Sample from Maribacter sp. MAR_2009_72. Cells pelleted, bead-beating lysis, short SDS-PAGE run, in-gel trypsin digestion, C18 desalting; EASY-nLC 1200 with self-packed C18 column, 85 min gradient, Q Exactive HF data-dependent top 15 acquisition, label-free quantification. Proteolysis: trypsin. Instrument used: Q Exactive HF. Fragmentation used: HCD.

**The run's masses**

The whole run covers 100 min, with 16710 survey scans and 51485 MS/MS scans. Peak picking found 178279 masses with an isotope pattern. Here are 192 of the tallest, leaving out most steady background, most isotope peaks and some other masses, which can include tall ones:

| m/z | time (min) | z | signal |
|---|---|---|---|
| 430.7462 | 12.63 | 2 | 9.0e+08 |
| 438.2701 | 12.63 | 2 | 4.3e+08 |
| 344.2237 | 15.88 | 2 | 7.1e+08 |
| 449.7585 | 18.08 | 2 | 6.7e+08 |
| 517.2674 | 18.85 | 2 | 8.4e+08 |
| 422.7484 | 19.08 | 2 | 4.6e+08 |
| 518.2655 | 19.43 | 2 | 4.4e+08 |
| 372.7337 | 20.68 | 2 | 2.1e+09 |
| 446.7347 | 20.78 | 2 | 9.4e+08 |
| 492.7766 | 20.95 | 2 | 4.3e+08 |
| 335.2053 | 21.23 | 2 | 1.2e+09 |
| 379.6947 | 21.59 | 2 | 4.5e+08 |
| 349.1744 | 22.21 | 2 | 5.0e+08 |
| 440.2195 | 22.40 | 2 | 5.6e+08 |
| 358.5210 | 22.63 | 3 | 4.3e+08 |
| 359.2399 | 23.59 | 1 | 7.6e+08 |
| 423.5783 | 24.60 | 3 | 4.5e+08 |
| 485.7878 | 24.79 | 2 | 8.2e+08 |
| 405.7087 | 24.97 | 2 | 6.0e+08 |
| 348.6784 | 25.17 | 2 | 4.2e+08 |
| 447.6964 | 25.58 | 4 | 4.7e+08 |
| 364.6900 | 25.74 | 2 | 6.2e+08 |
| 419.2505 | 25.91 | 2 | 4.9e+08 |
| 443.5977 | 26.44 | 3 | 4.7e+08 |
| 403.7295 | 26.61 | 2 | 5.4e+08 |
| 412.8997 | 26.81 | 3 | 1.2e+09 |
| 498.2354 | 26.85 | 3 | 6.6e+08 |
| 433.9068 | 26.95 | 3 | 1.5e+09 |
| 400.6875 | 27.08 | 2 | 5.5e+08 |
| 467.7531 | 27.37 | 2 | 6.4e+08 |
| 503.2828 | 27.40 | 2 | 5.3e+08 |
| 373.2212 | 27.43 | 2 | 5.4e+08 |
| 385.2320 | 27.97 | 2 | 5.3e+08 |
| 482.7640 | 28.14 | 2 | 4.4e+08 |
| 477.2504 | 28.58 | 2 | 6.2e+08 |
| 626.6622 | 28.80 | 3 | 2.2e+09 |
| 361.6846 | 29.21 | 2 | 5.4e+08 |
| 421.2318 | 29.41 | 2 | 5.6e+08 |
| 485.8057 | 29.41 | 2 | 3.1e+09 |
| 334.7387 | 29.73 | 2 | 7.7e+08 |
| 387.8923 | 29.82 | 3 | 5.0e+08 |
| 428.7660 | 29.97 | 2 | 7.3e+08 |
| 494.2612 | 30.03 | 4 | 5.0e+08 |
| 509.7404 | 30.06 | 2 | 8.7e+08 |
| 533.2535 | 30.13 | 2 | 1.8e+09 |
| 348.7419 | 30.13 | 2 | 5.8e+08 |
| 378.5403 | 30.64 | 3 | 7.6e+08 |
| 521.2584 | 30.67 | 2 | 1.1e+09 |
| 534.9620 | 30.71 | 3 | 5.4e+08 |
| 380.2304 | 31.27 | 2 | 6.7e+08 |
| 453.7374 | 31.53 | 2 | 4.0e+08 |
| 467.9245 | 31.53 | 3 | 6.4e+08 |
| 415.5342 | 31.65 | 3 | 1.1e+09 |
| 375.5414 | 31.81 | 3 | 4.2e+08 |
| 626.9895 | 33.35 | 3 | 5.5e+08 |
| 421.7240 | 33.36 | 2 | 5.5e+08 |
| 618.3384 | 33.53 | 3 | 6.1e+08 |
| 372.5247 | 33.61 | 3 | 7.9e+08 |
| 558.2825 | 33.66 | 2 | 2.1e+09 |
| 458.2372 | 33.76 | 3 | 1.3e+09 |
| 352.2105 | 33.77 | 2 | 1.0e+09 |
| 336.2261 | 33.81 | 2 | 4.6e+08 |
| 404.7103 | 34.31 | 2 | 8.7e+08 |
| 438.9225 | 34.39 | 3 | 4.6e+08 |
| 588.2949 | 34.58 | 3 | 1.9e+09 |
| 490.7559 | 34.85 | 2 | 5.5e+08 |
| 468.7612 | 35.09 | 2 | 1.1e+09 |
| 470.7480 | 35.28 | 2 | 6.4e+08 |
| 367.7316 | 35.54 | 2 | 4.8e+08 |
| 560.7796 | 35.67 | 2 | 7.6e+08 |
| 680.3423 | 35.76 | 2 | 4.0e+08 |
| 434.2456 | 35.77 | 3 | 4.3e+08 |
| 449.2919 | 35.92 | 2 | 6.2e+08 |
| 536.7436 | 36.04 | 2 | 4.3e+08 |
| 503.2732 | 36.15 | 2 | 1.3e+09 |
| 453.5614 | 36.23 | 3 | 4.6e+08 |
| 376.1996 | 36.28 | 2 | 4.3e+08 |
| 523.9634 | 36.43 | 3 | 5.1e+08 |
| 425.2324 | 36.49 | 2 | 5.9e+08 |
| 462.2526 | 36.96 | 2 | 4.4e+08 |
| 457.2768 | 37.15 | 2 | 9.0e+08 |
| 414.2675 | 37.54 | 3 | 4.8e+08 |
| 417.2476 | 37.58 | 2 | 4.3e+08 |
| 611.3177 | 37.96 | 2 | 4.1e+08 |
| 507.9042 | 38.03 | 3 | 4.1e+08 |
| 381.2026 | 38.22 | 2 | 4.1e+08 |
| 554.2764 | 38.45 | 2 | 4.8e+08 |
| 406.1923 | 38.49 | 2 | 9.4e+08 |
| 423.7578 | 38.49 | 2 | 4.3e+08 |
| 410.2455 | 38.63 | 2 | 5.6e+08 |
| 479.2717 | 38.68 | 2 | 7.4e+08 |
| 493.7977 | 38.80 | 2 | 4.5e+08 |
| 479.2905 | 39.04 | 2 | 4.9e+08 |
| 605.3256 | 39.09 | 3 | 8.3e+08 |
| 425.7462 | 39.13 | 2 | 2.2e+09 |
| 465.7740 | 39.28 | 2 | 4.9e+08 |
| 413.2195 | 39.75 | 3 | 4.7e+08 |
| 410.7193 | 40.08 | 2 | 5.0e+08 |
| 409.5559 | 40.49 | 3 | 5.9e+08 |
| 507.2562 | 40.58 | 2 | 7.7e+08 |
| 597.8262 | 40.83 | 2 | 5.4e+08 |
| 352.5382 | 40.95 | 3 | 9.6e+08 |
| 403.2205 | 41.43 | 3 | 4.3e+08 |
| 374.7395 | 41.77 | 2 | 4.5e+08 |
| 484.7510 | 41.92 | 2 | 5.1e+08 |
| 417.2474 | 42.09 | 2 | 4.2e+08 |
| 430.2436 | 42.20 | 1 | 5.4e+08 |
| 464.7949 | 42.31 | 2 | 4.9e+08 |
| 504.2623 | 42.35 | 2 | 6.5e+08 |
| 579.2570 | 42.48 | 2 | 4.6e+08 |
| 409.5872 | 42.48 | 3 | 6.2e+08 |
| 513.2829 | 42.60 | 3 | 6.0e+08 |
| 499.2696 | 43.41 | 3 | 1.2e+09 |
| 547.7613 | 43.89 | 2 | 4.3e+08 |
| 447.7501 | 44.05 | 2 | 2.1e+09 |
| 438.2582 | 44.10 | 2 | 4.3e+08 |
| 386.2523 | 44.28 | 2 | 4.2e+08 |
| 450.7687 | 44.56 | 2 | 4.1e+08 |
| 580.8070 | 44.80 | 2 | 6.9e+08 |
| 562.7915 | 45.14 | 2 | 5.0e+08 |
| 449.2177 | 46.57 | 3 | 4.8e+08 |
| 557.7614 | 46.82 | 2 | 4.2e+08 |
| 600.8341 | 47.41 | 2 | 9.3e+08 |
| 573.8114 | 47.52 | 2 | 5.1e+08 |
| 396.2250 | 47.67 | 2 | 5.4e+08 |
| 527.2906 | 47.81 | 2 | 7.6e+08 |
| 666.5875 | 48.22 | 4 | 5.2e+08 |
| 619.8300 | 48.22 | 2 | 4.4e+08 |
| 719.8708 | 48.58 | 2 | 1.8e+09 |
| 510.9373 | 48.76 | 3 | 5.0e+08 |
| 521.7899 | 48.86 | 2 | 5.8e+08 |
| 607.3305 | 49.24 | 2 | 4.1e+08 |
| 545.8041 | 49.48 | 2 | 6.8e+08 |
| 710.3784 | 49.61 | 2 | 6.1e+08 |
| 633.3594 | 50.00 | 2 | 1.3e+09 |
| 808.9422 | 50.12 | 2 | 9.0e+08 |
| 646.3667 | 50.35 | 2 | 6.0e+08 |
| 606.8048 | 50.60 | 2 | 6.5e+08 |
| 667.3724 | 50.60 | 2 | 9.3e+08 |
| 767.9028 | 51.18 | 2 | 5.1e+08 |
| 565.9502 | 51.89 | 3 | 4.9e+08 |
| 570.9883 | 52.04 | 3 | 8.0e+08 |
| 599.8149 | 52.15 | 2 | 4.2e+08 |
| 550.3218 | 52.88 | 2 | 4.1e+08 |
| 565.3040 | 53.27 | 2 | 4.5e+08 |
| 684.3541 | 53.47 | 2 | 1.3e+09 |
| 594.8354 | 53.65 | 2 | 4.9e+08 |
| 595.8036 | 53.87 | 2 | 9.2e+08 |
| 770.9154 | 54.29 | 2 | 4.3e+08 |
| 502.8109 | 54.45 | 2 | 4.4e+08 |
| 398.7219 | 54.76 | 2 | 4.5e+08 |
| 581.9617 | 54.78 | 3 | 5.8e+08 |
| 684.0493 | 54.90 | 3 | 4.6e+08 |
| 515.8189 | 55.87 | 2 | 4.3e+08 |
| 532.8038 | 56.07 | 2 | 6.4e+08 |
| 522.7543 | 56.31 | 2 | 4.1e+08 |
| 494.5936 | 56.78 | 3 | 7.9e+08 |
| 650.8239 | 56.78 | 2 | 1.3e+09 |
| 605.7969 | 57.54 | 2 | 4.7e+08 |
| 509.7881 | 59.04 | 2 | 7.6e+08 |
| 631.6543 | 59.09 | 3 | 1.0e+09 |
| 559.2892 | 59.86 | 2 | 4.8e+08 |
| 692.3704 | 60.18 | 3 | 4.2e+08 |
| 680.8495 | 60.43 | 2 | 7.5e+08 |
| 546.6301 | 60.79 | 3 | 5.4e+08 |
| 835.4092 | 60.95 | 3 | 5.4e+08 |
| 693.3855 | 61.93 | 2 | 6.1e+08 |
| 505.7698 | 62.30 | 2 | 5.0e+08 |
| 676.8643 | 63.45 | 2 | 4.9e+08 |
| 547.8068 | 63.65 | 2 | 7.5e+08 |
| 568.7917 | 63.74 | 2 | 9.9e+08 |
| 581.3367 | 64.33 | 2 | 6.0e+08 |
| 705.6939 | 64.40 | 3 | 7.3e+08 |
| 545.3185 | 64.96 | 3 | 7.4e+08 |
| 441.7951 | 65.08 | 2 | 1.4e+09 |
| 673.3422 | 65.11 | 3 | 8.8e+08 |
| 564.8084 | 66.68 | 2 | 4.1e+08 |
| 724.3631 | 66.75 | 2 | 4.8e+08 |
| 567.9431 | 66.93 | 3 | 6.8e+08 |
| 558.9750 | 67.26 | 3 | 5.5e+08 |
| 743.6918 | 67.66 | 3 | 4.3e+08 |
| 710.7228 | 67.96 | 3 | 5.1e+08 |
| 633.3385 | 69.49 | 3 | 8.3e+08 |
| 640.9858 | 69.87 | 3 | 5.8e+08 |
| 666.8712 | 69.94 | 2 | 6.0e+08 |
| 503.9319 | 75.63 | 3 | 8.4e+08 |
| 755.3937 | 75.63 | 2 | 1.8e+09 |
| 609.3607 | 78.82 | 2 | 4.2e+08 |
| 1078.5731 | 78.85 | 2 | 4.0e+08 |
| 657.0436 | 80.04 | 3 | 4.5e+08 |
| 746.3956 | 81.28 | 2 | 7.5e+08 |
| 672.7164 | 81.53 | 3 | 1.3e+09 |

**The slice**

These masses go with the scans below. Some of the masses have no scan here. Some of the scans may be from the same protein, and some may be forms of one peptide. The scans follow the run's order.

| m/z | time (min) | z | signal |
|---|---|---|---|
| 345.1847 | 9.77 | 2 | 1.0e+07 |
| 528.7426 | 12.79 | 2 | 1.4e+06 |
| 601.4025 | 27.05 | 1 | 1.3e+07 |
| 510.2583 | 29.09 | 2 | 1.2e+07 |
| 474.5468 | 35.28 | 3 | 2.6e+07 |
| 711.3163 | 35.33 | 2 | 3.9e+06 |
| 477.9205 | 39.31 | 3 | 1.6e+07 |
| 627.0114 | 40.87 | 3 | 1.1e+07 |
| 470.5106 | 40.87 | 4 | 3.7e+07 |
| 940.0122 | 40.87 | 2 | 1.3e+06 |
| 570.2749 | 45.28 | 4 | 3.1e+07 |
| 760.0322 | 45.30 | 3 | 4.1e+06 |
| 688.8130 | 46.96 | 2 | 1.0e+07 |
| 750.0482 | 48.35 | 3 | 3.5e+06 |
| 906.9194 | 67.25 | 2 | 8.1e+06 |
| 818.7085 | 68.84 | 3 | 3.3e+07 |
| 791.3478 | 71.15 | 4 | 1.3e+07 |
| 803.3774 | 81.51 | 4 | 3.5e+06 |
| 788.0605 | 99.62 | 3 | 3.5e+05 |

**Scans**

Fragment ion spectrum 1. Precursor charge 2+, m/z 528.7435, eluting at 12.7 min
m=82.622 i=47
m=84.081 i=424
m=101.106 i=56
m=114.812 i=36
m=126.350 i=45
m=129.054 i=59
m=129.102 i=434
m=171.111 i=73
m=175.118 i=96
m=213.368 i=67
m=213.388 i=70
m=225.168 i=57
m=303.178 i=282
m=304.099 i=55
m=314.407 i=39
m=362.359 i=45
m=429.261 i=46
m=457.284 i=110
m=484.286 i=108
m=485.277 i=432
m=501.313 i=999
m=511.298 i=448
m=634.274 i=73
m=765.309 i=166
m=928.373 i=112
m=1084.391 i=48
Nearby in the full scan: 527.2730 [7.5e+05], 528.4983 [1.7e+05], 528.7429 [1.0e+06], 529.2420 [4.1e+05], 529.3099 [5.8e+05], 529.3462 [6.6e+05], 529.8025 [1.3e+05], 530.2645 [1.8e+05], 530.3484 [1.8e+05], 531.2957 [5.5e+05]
Rank 1: KYMTDDQR
Match confidence: very high
Protein: Xaa-Pro dipeptidyl-peptidase C-terminal domain-containing protein (SAMN05192540_0411, A0A1H4JKF2, Maribacter dokdonensis)
Peak labels: {"84.08": "Imm-K-NH3", "101.11": "a1", "175.12": "y1", "303.18": "y2", "634.27": "y5", "765.31": "y6", "928.37": "y7"}

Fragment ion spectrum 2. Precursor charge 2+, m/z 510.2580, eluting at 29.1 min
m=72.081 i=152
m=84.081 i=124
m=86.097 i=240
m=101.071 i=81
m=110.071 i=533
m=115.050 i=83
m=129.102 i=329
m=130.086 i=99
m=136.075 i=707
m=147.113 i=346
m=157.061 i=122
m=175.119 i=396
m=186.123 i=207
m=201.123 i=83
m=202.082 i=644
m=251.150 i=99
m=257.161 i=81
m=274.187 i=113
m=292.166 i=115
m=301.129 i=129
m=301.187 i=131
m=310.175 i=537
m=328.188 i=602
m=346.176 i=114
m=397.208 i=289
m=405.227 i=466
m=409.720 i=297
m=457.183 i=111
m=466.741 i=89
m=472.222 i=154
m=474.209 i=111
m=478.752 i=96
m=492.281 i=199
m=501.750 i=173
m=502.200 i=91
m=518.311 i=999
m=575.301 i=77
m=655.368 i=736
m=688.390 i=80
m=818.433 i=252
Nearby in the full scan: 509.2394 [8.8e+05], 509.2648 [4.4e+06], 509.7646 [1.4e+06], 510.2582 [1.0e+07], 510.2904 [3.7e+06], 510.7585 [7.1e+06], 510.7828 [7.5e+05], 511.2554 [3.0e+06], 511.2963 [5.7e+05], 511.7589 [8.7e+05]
Rank 1: SNYHLMVR
Match confidence: very high
Protein: Xaa-Pro dipeptidyl-peptidase C-terminal domain-containing protein (SAMN05192540_0411, A0A1H4JKF2, Maribacter dokdonensis)
Peak labels: {"72.08": "Imm-V", "86.10": "Imm-L/I", "110.07": "Imm-H", "136.08": "Imm-Y", "175.12": "y1", "202.08": "b2", "251.15": "internal HL", "257.16": "y2-NH3", "274.19": "y2", "301.13": "internal YH", "328.19": "y5^2", "405.23": "y3", "409.72": "y6^2", "466.74": "y7^2", "474.21": "a4", "502.20": "b4", "518.31": "y4", "655.37": "y5", "818.43": "y6"}

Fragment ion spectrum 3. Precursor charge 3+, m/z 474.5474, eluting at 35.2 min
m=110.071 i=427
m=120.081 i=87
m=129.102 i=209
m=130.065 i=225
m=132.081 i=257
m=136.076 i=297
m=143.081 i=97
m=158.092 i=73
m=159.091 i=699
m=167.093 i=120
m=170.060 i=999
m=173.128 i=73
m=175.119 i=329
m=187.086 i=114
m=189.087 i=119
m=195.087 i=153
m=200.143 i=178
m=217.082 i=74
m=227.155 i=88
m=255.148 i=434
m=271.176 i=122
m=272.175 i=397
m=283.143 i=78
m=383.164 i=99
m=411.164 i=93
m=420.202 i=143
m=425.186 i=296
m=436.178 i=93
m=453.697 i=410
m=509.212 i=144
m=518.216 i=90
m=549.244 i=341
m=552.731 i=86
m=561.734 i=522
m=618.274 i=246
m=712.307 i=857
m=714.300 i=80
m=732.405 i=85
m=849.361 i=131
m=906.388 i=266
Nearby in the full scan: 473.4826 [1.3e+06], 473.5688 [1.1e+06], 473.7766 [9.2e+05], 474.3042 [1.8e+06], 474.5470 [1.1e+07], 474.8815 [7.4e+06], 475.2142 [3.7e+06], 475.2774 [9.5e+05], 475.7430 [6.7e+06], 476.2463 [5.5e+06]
Rank 1: WLSEGHYENMR
Match confidence: very high
Protein: Xaa-Pro dipeptidyl-peptidase C-terminal domain-containing protein (SAMN05192540_0411, A0A1H4JKF2, Maribacter dokdonensis)
Peak labels: {"110.07": "Imm-H", "136.08": "Imm-Y", "158.09": "y1-NH3", "159.09": "Imm-W", "167.09": "internal GH-CO", "175.12": "y1", "189.09": "internal SE-CO", "195.09": "internal GH", "217.08": "internal SE", "272.18": "a2", "411.16": "internal SEGH", "420.20": "y3", "425.19": "y6^2", "453.70": "y7^2", "509.21": "y8-H2O^2", "518.22": "y8^2", "549.24": "y4", "552.73": "y9-H2O^2", "561.73": "y9^2", "618.27": "y10^2", "712.31": "y5", "849.36": "y6", "906.39": "y7"}

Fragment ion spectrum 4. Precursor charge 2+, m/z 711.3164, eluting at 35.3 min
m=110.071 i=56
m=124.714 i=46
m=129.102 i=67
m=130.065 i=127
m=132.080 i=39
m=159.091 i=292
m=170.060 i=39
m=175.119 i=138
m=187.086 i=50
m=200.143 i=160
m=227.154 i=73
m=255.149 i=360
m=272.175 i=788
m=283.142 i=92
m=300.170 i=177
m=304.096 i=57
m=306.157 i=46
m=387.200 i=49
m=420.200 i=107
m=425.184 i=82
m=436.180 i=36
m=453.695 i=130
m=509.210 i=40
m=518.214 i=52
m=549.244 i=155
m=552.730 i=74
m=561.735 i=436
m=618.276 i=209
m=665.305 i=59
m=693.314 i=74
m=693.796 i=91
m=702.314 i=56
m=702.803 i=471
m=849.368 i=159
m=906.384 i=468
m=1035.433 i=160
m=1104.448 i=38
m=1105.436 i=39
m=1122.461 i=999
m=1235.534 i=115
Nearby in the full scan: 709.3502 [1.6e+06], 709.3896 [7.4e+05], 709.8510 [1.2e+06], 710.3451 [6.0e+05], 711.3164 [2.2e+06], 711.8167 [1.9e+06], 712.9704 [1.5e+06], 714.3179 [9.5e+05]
Same neutral mass as scan 3, at another charge and at about the same time. The peaks in common include scan 3's y4, y6, y6^2, y7, y7^2, y8^2, y9^2 and y10^2.
Rank 1: WLSEGHYENMR
Match confidence: very high
Protein: Xaa-Pro dipeptidyl-peptidase C-terminal domain-containing protein (SAMN05192540_0411, A0A1H4JKF2, Maribacter dokdonensis)
Peak labels: {"110.07": "Imm-H", "159.09": "Imm-W", "175.12": "y1", "272.18": "a2", "300.17": "b2", "306.16": "y2", "387.20": "b3", "420.20": "y3", "425.18": "y6^2", "453.70": "y7^2", "509.21": "y8-H2O^2", "518.21": "y8^2", "549.24": "y4", "552.73": "y9-H2O^2", "561.74": "y9^2", "618.28": "y10^2", "702.31": "parent-H2O^2", "702.80": "parent-NH3^2", "849.37": "y6", "906.38": "y7", "1035.43": "y8", "1104.45": "y9-H2O", "1105.44": "y9-NH3", "1122.46": "y9", "1235.53": "y10"}

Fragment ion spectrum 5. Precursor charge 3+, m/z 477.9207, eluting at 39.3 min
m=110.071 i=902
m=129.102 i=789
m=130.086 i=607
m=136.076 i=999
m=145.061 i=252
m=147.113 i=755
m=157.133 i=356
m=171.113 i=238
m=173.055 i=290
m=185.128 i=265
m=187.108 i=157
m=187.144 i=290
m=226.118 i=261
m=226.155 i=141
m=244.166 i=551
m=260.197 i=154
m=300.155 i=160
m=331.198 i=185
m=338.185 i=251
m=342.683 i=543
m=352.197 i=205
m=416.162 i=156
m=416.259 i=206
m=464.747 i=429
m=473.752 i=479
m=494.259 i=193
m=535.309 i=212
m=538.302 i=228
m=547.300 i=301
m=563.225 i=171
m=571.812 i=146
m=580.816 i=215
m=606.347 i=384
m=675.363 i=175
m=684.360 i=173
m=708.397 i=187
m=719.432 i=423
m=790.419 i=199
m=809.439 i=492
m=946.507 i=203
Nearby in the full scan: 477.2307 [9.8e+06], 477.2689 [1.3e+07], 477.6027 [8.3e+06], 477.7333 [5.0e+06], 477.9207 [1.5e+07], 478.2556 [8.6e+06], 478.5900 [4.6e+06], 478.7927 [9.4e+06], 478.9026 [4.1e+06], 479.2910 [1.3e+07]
Rank 1: DGVTLHTTIYSPK
Match confidence: very high
Protein: Xaa-Pro dipeptidyl-peptidase C-terminal domain-containing protein (SAMN05192540_0411, A0A1H4JKF2, Maribacter dokdonensis)
Peak labels: {"110.07": "Imm-H", "129.10": "y1-H2O", "130.09": "y1-NH3", "136.08": "Imm-Y", "145.06": "a2", "147.11": "y1", "173.06": "b2", "226.16": "y2-H2O", "244.17": "y2", "331.20": "y3", "352.20": "internal TLH", "464.75": "y8-H2O^2", "473.75": "y8^2", "494.26": "y4", "571.81": "y10-H2O^2", "580.82": "y10^2", "708.40": "y6", "809.44": "y7", "946.51": "y8"}
Likely interfering peptide: IADVNPTLASTTVK [z=3] - b2 185.13, b3 300.16, y5 535.31, y6 606.35, y7 719.43

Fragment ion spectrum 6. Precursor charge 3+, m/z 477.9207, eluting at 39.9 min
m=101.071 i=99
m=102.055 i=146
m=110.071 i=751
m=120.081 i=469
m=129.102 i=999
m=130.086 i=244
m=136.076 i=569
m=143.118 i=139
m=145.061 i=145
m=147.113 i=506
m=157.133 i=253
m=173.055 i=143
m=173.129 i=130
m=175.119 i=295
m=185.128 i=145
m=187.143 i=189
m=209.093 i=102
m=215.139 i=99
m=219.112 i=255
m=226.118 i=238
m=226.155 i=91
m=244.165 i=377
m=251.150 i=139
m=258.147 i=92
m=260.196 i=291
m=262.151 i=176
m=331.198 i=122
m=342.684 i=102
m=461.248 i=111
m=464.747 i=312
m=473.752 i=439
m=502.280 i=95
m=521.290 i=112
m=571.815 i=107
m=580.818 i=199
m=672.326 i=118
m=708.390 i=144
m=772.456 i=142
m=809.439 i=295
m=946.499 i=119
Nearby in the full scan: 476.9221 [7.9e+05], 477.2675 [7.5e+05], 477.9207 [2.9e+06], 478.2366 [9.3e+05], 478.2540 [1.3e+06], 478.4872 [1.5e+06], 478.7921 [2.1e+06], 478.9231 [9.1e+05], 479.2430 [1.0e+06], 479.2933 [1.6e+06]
Same precursor as scan 5. Recurring here: that scan's y1, y2, y3, y6, y7, y8, y8^2 and y10^2.
Rank 1: DGVTLHTTIYSPK
Match confidence: very high
Protein: Xaa-Pro dipeptidyl-peptidase C-terminal domain-containing protein (SAMN05192540_0411, A0A1H4JKF2, Maribacter dokdonensis)
Peak labels: {"110.07": "Imm-H", "129.10": "y1-H2O", "130.09": "y1-NH3", "136.08": "Imm-Y", "145.06": "a2", "147.11": "y1", "173.06": "b2", "187.14": "internal TL-CO", "215.14": "internal TL", "226.16": "y2-H2O", "244.17": "y2", "251.15": "internal LH", "258.15": "internal GVT", "331.20": "y3", "464.75": "y8-H2O^2", "473.75": "y8^2", "521.29": "y9-H2O^2", "571.82": "y10-H2O^2", "580.82": "y10^2", "708.39": "y6", "809.44": "y7", "946.50": "y8"}

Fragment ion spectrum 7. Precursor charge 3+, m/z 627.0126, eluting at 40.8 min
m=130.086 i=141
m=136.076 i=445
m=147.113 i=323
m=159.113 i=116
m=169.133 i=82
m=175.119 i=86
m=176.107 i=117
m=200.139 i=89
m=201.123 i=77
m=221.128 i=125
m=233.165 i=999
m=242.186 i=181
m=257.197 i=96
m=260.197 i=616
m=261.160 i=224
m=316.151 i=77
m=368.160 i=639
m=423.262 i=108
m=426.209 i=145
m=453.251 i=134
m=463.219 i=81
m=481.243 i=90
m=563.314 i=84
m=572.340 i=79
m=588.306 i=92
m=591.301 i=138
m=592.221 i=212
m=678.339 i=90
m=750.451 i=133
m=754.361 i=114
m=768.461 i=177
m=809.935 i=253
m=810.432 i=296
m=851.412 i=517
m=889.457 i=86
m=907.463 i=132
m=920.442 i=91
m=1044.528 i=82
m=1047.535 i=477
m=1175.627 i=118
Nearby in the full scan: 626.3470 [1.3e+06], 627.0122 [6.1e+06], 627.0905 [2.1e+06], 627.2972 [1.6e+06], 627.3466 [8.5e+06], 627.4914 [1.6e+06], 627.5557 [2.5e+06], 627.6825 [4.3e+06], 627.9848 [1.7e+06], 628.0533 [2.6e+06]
Rank 1: FISDIKKPVPYSEDIK
Match confidence: very high
Protein: Xaa-Pro dipeptidyl-peptidase C-terminal domain-containing protein (SAMN05192540_0411, A0A1H4JKF2, Maribacter dokdonensis)
Peak labels: {"130.09": "y1-NH3", "136.08": "Imm-Y", "147.11": "y1", "201.12": "internal IS", "233.17": "a2", "242.19": "y2-H2O", "257.20": "internal KK", "260.20": "y2", "261.16": "b2", "316.15": "internal ISD", "426.21": "y7^2", "463.22": "b4", "591.30": "y5", "592.22": "internal PYSED", "754.36": "y6", "809.94": "y14^2", "810.43": "y14^2 13C", "851.41": "y7", "1047.54": "y9", "1175.63": "y10"}

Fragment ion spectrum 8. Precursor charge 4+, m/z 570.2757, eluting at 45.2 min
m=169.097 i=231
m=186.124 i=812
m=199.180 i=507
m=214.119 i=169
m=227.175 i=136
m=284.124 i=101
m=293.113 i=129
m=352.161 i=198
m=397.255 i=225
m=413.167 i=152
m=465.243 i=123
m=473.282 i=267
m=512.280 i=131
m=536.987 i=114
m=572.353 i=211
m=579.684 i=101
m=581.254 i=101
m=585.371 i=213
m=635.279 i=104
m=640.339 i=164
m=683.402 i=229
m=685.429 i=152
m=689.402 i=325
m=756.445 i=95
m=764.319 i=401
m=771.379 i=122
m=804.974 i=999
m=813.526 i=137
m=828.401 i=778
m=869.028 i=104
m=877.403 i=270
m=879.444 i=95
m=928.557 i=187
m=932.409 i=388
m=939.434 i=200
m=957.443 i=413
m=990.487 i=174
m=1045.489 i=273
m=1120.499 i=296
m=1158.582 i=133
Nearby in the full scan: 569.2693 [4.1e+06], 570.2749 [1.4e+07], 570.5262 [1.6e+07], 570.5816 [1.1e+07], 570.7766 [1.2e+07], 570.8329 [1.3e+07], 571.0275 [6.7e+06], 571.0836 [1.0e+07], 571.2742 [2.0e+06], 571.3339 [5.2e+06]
Rank 1: IIDVHPADEPAYEGMQDHLK
Match confidence: high
Protein: Xaa-Pro dipeptidyl-peptidase C-terminal domain-containing protein (SAMN05192540_0411, A0A1H4JKF2, Maribacter dokdonensis)
Peak labels: {"199.18": "a2", "214.12": "y5^3", "227.18": "b2", "284.12": "internal PAD", "352.16": "internal DVH", "397.26": "y3", "413.17": "internal PADE", "465.24": "internal IDVH", "512.28": "y4", "581.25": "internal PADEPA", "640.34": "y5", "771.38": "y6", "828.40": "y7", "932.41": "b17-H2O^2", "939.43": "y8-H2O", "957.44": "y8", "990.49": "b9", "1120.50": "y9", "1158.58": "b11"}

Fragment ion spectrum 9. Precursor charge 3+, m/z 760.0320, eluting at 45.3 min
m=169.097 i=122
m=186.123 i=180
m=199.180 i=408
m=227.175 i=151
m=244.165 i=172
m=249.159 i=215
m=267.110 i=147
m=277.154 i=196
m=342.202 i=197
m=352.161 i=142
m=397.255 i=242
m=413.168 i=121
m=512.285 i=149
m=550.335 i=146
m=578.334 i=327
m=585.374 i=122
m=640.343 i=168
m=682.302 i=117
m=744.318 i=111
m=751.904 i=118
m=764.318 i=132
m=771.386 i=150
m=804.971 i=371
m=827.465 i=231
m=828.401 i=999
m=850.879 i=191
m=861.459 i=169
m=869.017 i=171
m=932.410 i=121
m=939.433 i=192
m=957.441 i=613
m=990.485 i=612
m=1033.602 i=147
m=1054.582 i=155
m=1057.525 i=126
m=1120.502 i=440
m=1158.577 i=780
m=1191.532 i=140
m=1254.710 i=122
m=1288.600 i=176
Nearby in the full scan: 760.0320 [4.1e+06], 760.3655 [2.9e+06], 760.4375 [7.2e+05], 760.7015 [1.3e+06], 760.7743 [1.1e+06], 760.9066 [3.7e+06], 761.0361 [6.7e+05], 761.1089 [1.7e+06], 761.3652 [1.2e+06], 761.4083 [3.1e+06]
Same neutral mass as scan 8, in a different charge state and at about the same time. Recurring here: scan 8's b11, y3, y4, y5, y6, y7, y8 and y9.
Rank 1: IIDVHPADEPAYEGMQDHLK
Match confidence: very high
Protein: Xaa-Pro dipeptidyl-peptidase C-terminal domain-containing protein (SAMN05192540_0411, A0A1H4JKF2, Maribacter dokdonensis)
Peak labels: {"169.10": "internal PA", "199.18": "a2", "227.18": "b2", "342.20": "b3", "352.16": "internal DVH", "397.26": "y3", "413.17": "internal PADE", "512.29": "y4", "550.34": "a5", "578.33": "b5", "640.34": "y5", "771.39": "y6", "828.40": "y7", "850.88": "y15^2", "861.46": "b8", "932.41": "b17-H2O^2", "939.43": "y8-H2O", "957.44": "y8", "990.49": "b9", "1120.50": "y9", "1158.58": "b11", "1191.53": "y10", "1288.60": "y11"}

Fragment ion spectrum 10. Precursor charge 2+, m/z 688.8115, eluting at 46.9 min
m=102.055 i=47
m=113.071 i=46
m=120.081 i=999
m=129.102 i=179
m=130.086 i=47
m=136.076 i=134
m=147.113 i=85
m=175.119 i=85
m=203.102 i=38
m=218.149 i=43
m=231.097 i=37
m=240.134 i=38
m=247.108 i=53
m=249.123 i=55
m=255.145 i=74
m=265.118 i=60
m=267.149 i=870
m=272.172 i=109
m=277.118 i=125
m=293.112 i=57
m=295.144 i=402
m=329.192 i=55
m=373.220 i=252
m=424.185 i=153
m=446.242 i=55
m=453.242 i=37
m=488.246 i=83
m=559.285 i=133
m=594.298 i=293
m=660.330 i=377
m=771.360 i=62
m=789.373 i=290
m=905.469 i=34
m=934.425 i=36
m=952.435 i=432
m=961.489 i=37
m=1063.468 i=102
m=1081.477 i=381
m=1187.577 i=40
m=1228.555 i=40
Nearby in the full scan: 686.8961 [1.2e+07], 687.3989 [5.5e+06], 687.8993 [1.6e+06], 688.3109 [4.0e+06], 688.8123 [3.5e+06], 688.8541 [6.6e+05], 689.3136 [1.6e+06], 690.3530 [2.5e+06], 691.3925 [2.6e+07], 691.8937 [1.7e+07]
Rank 1: FFEYETADTPR with an M+1 precursor
Match confidence: very high
Protein: Xaa-Pro dipeptidyl-peptidase C-terminal domain-containing protein (SAMN05192540_0411, A0A1H4JKF2, Maribacter dokdonensis)
Peak labels: {"102.06": "Imm-E", "120.08": "Imm-F", "136.08": "Imm-Y", "175.12": "y1", "203.10": "internal ET-CO", "231.10": "internal ET", "249.12": "internal FE-CO", "255.15": "y2-NH3", "265.12": "internal EY-CO", "267.15": "a2", "272.17": "y2", "277.12": "internal FE", "293.11": "internal EY", "295.14": "b2", "373.22": "y3", "424.19": "b3", "488.25": "y4", "559.29": "y5", "660.33": "y6", "771.36": "y7-H2O", "789.37": "y7", "934.43": "y8-H2O", "952.44": "y8", "1063.47": "y9-H2O", "1081.48": "y9", "1228.56": "y10"}

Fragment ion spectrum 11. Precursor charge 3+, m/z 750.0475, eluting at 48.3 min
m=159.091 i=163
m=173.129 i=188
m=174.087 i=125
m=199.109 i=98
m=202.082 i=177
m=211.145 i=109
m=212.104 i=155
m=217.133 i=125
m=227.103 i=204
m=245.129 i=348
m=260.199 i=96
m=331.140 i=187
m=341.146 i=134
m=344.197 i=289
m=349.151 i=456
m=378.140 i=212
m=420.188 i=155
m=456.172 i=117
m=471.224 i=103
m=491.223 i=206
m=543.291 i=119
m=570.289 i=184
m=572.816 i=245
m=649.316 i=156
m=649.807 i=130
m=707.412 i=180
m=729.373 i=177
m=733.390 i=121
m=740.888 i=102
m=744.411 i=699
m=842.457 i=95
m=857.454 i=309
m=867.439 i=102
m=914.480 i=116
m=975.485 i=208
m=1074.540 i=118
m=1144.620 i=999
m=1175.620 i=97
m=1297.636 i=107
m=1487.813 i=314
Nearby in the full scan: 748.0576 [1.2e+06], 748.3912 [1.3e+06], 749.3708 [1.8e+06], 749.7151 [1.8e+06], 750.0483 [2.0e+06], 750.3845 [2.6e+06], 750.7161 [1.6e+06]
Rank 1: NSFANPEPFVPNEKTDVTIK with an M+1 precursor
Match confidence: high
Protein: Xaa-Pro dipeptidyl-peptidase C-terminal domain-containing protein (SAMN05192540_0411, A0A1H4JKF2, Maribacter dokdonensis)
Peak labels: {"174.09": "a2", "199.11": "internal PE-CO", "202.08": "b2", "212.10": "internal NP", "217.13": "internal PF-CO", "227.10": "internal PE", "245.13": "internal PF", "260.20": "y2", "331.14": "b3-H2O", "341.15": "internal NPE", "344.20": "internal PFV", "349.15": "b3", "420.19": "b4", "471.22": "internal PEPF", "570.29": "internal PEPFV", "572.82": "y10^2", "744.41": "y13^2", "857.45": "y15^2", "914.48": "y16^2", "1144.62": "y10", "1487.81": "y13"}

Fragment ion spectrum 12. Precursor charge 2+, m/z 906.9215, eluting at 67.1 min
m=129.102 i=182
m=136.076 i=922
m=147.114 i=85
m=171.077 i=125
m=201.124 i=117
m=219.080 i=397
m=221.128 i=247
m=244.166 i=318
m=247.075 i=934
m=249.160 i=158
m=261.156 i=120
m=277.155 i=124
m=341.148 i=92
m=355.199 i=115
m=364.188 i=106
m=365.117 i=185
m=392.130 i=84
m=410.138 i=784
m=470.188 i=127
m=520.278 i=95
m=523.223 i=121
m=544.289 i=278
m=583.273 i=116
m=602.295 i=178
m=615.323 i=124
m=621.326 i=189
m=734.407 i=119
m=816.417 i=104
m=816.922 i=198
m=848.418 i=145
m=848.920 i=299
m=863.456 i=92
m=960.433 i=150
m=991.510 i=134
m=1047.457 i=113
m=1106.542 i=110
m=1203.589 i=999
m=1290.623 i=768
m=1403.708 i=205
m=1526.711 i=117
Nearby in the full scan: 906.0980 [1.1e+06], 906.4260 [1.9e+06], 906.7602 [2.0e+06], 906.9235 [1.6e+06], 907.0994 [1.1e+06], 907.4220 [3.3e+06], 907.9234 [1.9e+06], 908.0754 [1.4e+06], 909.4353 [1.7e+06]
Rank 1: DMYLSPDQELTFEPK
Match confidence: very high
Protein: a variant or close relative of Xaa-Pro dipeptidyl-peptidase C-terminal domain-containing protein (SAMN05192540_0411, A0A1H4JKF2, Maribacter dokdonensis)
Peak labels: {"129.10": "y1-H2O", "136.08": "Imm-Y", "147.11": "y1", "201.12": "internal LS", "219.08": "a2", "244.17": "y2", "247.08": "b2", "249.16": "internal YL-CO", "277.16": "internal YL", "341.15": "internal PDQ", "355.20": "y3-H2O", "364.19": "internal YLS", "392.13": "b3-H2O", "410.14": "b3", "470.19": "internal PDQE", "520.28": "y4", "523.22": "b4", "583.27": "internal PDQEL", "602.30": "y10^2", "621.33": "y5", "734.41": "y6", "863.46": "y7", "991.51": "y8", "1106.54": "y9", "1203.59": "y10", "1290.62": "y11", "1403.71": "y12"}

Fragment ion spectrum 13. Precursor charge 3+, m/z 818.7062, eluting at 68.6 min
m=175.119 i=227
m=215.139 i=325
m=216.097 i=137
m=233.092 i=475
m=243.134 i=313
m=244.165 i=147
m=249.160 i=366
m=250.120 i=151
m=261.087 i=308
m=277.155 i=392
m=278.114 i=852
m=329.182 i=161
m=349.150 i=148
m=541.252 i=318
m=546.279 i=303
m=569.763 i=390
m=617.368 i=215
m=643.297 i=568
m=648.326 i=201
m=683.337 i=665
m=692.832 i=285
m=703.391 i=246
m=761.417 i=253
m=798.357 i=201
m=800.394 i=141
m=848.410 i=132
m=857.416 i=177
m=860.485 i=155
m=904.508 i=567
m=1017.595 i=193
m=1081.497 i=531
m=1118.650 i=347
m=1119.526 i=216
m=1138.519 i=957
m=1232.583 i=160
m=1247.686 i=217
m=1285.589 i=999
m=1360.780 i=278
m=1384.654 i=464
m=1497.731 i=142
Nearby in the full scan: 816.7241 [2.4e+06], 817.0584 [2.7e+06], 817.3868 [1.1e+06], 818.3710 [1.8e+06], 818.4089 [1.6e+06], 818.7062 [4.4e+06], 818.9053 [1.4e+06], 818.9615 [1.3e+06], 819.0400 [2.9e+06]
Rank 1: YNADNYNTLVFGPWDHGGWAR with an M+1 precursor
Match confidence: low
Competing matches: YNADNYN(deam)TLVFGPWDHGGWAR, very low; YNADN(deam)YNTLVFGPWDHGGWAR, very low
The 1 Da shift has two readings: isotope or deamidation.
Protein: Xaa-Pro dipeptidyl-peptidase C-terminal domain-containing protein (SAMN05192540_0411, A0A1H4JKF2, Maribacter dokdonensis)
Peak labels (first sequence): {"175.12": "y1", "215.14": "internal TL", "216.10": "internal NT", "250.12": "a2", "261.09": "b2-NH3", "278.11": "b2", "329.18": "internal NTL", "349.15": "b3", "541.25": "y9^2", "546.28": "y5", "569.76": "y10^2", "643.30": "y11^2", "683.34": "y6", "692.83": "y12^2", "848.41": "y15-NH3^2", "1081.50": "y9", "1138.52": "y10", "1285.59": "y11", "1384.65": "y12", "1497.73": "y13"}

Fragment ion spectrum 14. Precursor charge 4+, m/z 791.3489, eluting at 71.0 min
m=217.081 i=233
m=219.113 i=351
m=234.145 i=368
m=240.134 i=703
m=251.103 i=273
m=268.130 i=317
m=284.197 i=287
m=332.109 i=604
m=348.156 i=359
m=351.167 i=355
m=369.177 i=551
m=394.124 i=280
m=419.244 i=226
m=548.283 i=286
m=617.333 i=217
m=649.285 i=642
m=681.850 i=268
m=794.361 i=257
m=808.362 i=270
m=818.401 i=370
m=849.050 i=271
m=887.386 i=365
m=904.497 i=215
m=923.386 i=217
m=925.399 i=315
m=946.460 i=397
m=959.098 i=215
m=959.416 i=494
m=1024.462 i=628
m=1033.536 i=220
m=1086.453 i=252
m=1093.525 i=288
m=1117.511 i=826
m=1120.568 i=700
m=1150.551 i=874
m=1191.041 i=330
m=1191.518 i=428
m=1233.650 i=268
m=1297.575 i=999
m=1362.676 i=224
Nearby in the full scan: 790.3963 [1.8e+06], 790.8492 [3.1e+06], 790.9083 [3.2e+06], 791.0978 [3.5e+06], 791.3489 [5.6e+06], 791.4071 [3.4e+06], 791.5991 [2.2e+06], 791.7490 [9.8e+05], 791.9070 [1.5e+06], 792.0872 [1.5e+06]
Rank 1: EGVTDDYFWNELKEHPNYDEMWQSK with an M+2 precursor
Match confidence: high
Protein: Xaa-Pro dipeptidyl-peptidase C-terminal domain-containing protein (SAMN05192540_0411, A0A1H4JKF2, Maribacter dokdonensis)
Peak labels: {"217.08": "internal TD", "234.15": "y2", "268.13": "b3-H2O", "332.11": "internal TDD", "369.18": "b4-H2O", "394.12": "internal DDY", "548.28": "y4", "649.29": "y10^2", "794.36": "y18^3", "808.36": "y6", "923.39": "y7", "925.40": "y21^3", "959.10": "y22^3", "1024.46": "y16^2", "1086.45": "y8", "1117.51": "y17^2", "1191.04": "y18^2", "1297.58": "y10"}

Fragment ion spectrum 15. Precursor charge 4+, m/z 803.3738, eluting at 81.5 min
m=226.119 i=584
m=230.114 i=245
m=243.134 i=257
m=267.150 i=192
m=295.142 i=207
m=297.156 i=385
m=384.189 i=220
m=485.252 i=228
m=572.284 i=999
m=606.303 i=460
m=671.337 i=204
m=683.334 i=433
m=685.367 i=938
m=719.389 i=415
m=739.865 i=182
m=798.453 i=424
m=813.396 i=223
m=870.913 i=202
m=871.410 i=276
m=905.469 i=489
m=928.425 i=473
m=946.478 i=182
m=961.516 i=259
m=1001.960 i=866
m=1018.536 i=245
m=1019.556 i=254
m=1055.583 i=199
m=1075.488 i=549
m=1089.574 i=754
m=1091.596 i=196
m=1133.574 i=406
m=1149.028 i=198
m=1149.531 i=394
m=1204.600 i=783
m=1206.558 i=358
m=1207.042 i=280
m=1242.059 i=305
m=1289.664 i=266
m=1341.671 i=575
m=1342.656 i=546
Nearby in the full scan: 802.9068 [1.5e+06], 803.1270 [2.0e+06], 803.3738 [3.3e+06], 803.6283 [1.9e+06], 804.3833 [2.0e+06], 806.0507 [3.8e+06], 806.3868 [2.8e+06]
Rank 1: AASPQASIADFFFDDFHHN(deam)GAYLLSYFR with an M+2 precursor
Match confidence: high
Protein: Xaa-Pro dipeptidyl-peptidase C-terminal domain-containing protein (SAMN05192540_0411, A0A1H4JKF2, Maribacter dokdonensis)
Peak labels: {"226.12": "internal PQ", "230.11": "b3", "267.15": "internal FF-CO", "295.14": "internal FF", "297.16": "internal PQA", "384.19": "internal ASPQ", "485.25": "y3", "572.28": "y4", "671.34": "y11^2", "685.37": "y5", "739.87": "y12^2", "798.45": "y6", "813.40": "y13^2", "870.91": "y14^2", "871.41": "y14^2 13C", "928.43": "y15^2", "961.52": "y7", "1001.96": "y16^2", "1075.49": "y17^2", "1089.57": "y9", "1149.03": "y18^2", "1149.53": "y18^2 13C", "1204.60": "y10", "1242.06": "y20^2", "1341.67": "y11"}

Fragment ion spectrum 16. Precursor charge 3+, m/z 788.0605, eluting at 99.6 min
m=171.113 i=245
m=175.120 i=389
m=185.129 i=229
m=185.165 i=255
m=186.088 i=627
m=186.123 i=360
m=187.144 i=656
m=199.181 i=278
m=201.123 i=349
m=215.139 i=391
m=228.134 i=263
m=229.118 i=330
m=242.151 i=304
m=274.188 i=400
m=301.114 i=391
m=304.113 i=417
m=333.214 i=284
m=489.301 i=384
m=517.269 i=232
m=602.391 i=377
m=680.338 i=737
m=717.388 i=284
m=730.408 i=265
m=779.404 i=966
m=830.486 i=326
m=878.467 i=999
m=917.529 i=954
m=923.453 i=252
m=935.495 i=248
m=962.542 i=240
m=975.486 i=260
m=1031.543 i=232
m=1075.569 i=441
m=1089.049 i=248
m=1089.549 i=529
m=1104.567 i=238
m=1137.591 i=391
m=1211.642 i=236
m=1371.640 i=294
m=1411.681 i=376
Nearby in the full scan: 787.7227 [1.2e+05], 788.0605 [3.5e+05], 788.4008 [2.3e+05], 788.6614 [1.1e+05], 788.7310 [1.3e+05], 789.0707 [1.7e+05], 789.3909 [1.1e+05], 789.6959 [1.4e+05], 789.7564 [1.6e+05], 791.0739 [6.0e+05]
Rank 1: IAPNIHMMQDGYIVVYQDVR
Match confidence: high
Protein: Xaa-Pro dipeptidyl-peptidase C-terminal domain-containing protein (SAMN05192540_0411, A0A1H4JKF2, Maribacter dokdonensis)
Peak labels: {"175.12": "y1", "185.13": "b2", "274.19": "y2", "301.11": "internal QDG", "517.27": "y4", "680.34": "y5", "779.40": "y6", "878.47": "y7", "923.45": "b16^2", "1137.59": "y9-NH3", "1211.64": "y10", "1371.64": "b12"}

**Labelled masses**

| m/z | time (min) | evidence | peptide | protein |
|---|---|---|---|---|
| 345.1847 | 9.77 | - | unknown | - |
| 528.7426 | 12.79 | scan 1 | KYMTDDQR | Xaa-Pro dipeptidyl-peptidase C-terminal domain-containing protein (A0A1H4JKF2) |
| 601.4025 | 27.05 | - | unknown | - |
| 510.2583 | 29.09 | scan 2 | SNYHLMVR | Xaa-Pro dipeptidyl-peptidase C-terminal domain-containing protein (A0A1H4JKF2) |
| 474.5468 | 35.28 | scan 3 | WLSEGHYENMR | Xaa-Pro dipeptidyl-peptidase C-terminal domain-containing protein (A0A1H4JKF2) |
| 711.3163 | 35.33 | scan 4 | WLSEGHYENMR | Xaa-Pro dipeptidyl-peptidase C-terminal domain-containing protein (A0A1H4JKF2) |
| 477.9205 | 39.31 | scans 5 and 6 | DGVTLHTTIYSPK | Xaa-Pro dipeptidyl-peptidase C-terminal domain-containing protein (A0A1H4JKF2) |
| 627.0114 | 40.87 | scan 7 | FISDIKKPVPYSEDIK | Xaa-Pro dipeptidyl-peptidase C-terminal domain-containing protein (A0A1H4JKF2) |
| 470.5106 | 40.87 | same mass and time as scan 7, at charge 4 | FISDIKKPVPYSEDIK | Xaa-Pro dipeptidyl-peptidase C-terminal domain-containing protein (A0A1H4JKF2) |
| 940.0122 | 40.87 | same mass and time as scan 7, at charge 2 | FISDIKKPVPYSEDIK | Xaa-Pro dipeptidyl-peptidase C-terminal domain-containing protein (A0A1H4JKF2) |
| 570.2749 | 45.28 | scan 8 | IIDVHPADEPAYEGMQDHLK | Xaa-Pro dipeptidyl-peptidase C-terminal domain-containing protein (A0A1H4JKF2) |
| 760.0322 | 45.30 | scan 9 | IIDVHPADEPAYEGMQDHLK | Xaa-Pro dipeptidyl-peptidase C-terminal domain-containing protein (A0A1H4JKF2) |
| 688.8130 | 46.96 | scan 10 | FFEYETADTPR with an M+1 precursor | Xaa-Pro dipeptidyl-peptidase C-terminal domain-containing protein (A0A1H4JKF2) |
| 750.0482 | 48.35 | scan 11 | NSFANPEPFVPNEKTDVTIK with an M+1 precursor | Xaa-Pro dipeptidyl-peptidase C-terminal domain-containing protein (A0A1H4JKF2) |
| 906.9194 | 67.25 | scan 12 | DMYLSPDQELTFEPK | a variant or close relative of Xaa-Pro dipeptidyl-peptidase C-terminal domain-containing protein (A0A1H4JKF2) |
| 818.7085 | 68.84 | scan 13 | YNADNYNTLVFGPWDHGGWAR with an M+1 precursor (uncertain) | Xaa-Pro dipeptidyl-peptidase C-terminal domain-containing protein (A0A1H4JKF2) |
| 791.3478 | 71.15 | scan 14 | EGVTDDYFWNELKEHPNYDEMWQSK with an M+2 precursor | Xaa-Pro dipeptidyl-peptidase C-terminal domain-containing protein (A0A1H4JKF2) |
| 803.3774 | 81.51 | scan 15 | AASPQASIADFFFDDFHHN(deam)GAYLLSYFR with an M+2 precursor | Xaa-Pro dipeptidyl-peptidase C-terminal domain-containing protein (A0A1H4JKF2) |
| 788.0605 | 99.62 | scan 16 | IAPNIHMMQDGYIVVYQDVR | Xaa-Pro dipeptidyl-peptidase C-terminal domain-containing protein (A0A1H4JKF2) |

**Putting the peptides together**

- Scans 1, 2, 3, 4, 5, 6, 7, 8, 9, 10, 11, 12, 13, 14, 15 and 16: 13 peptides of Xaa-Pro dipeptidyl-peptidase C-terminal domain-containing protein (SAMN05192540_0411, A0A1H4JKF2, Maribacter dokdonensis) or of its close relatives.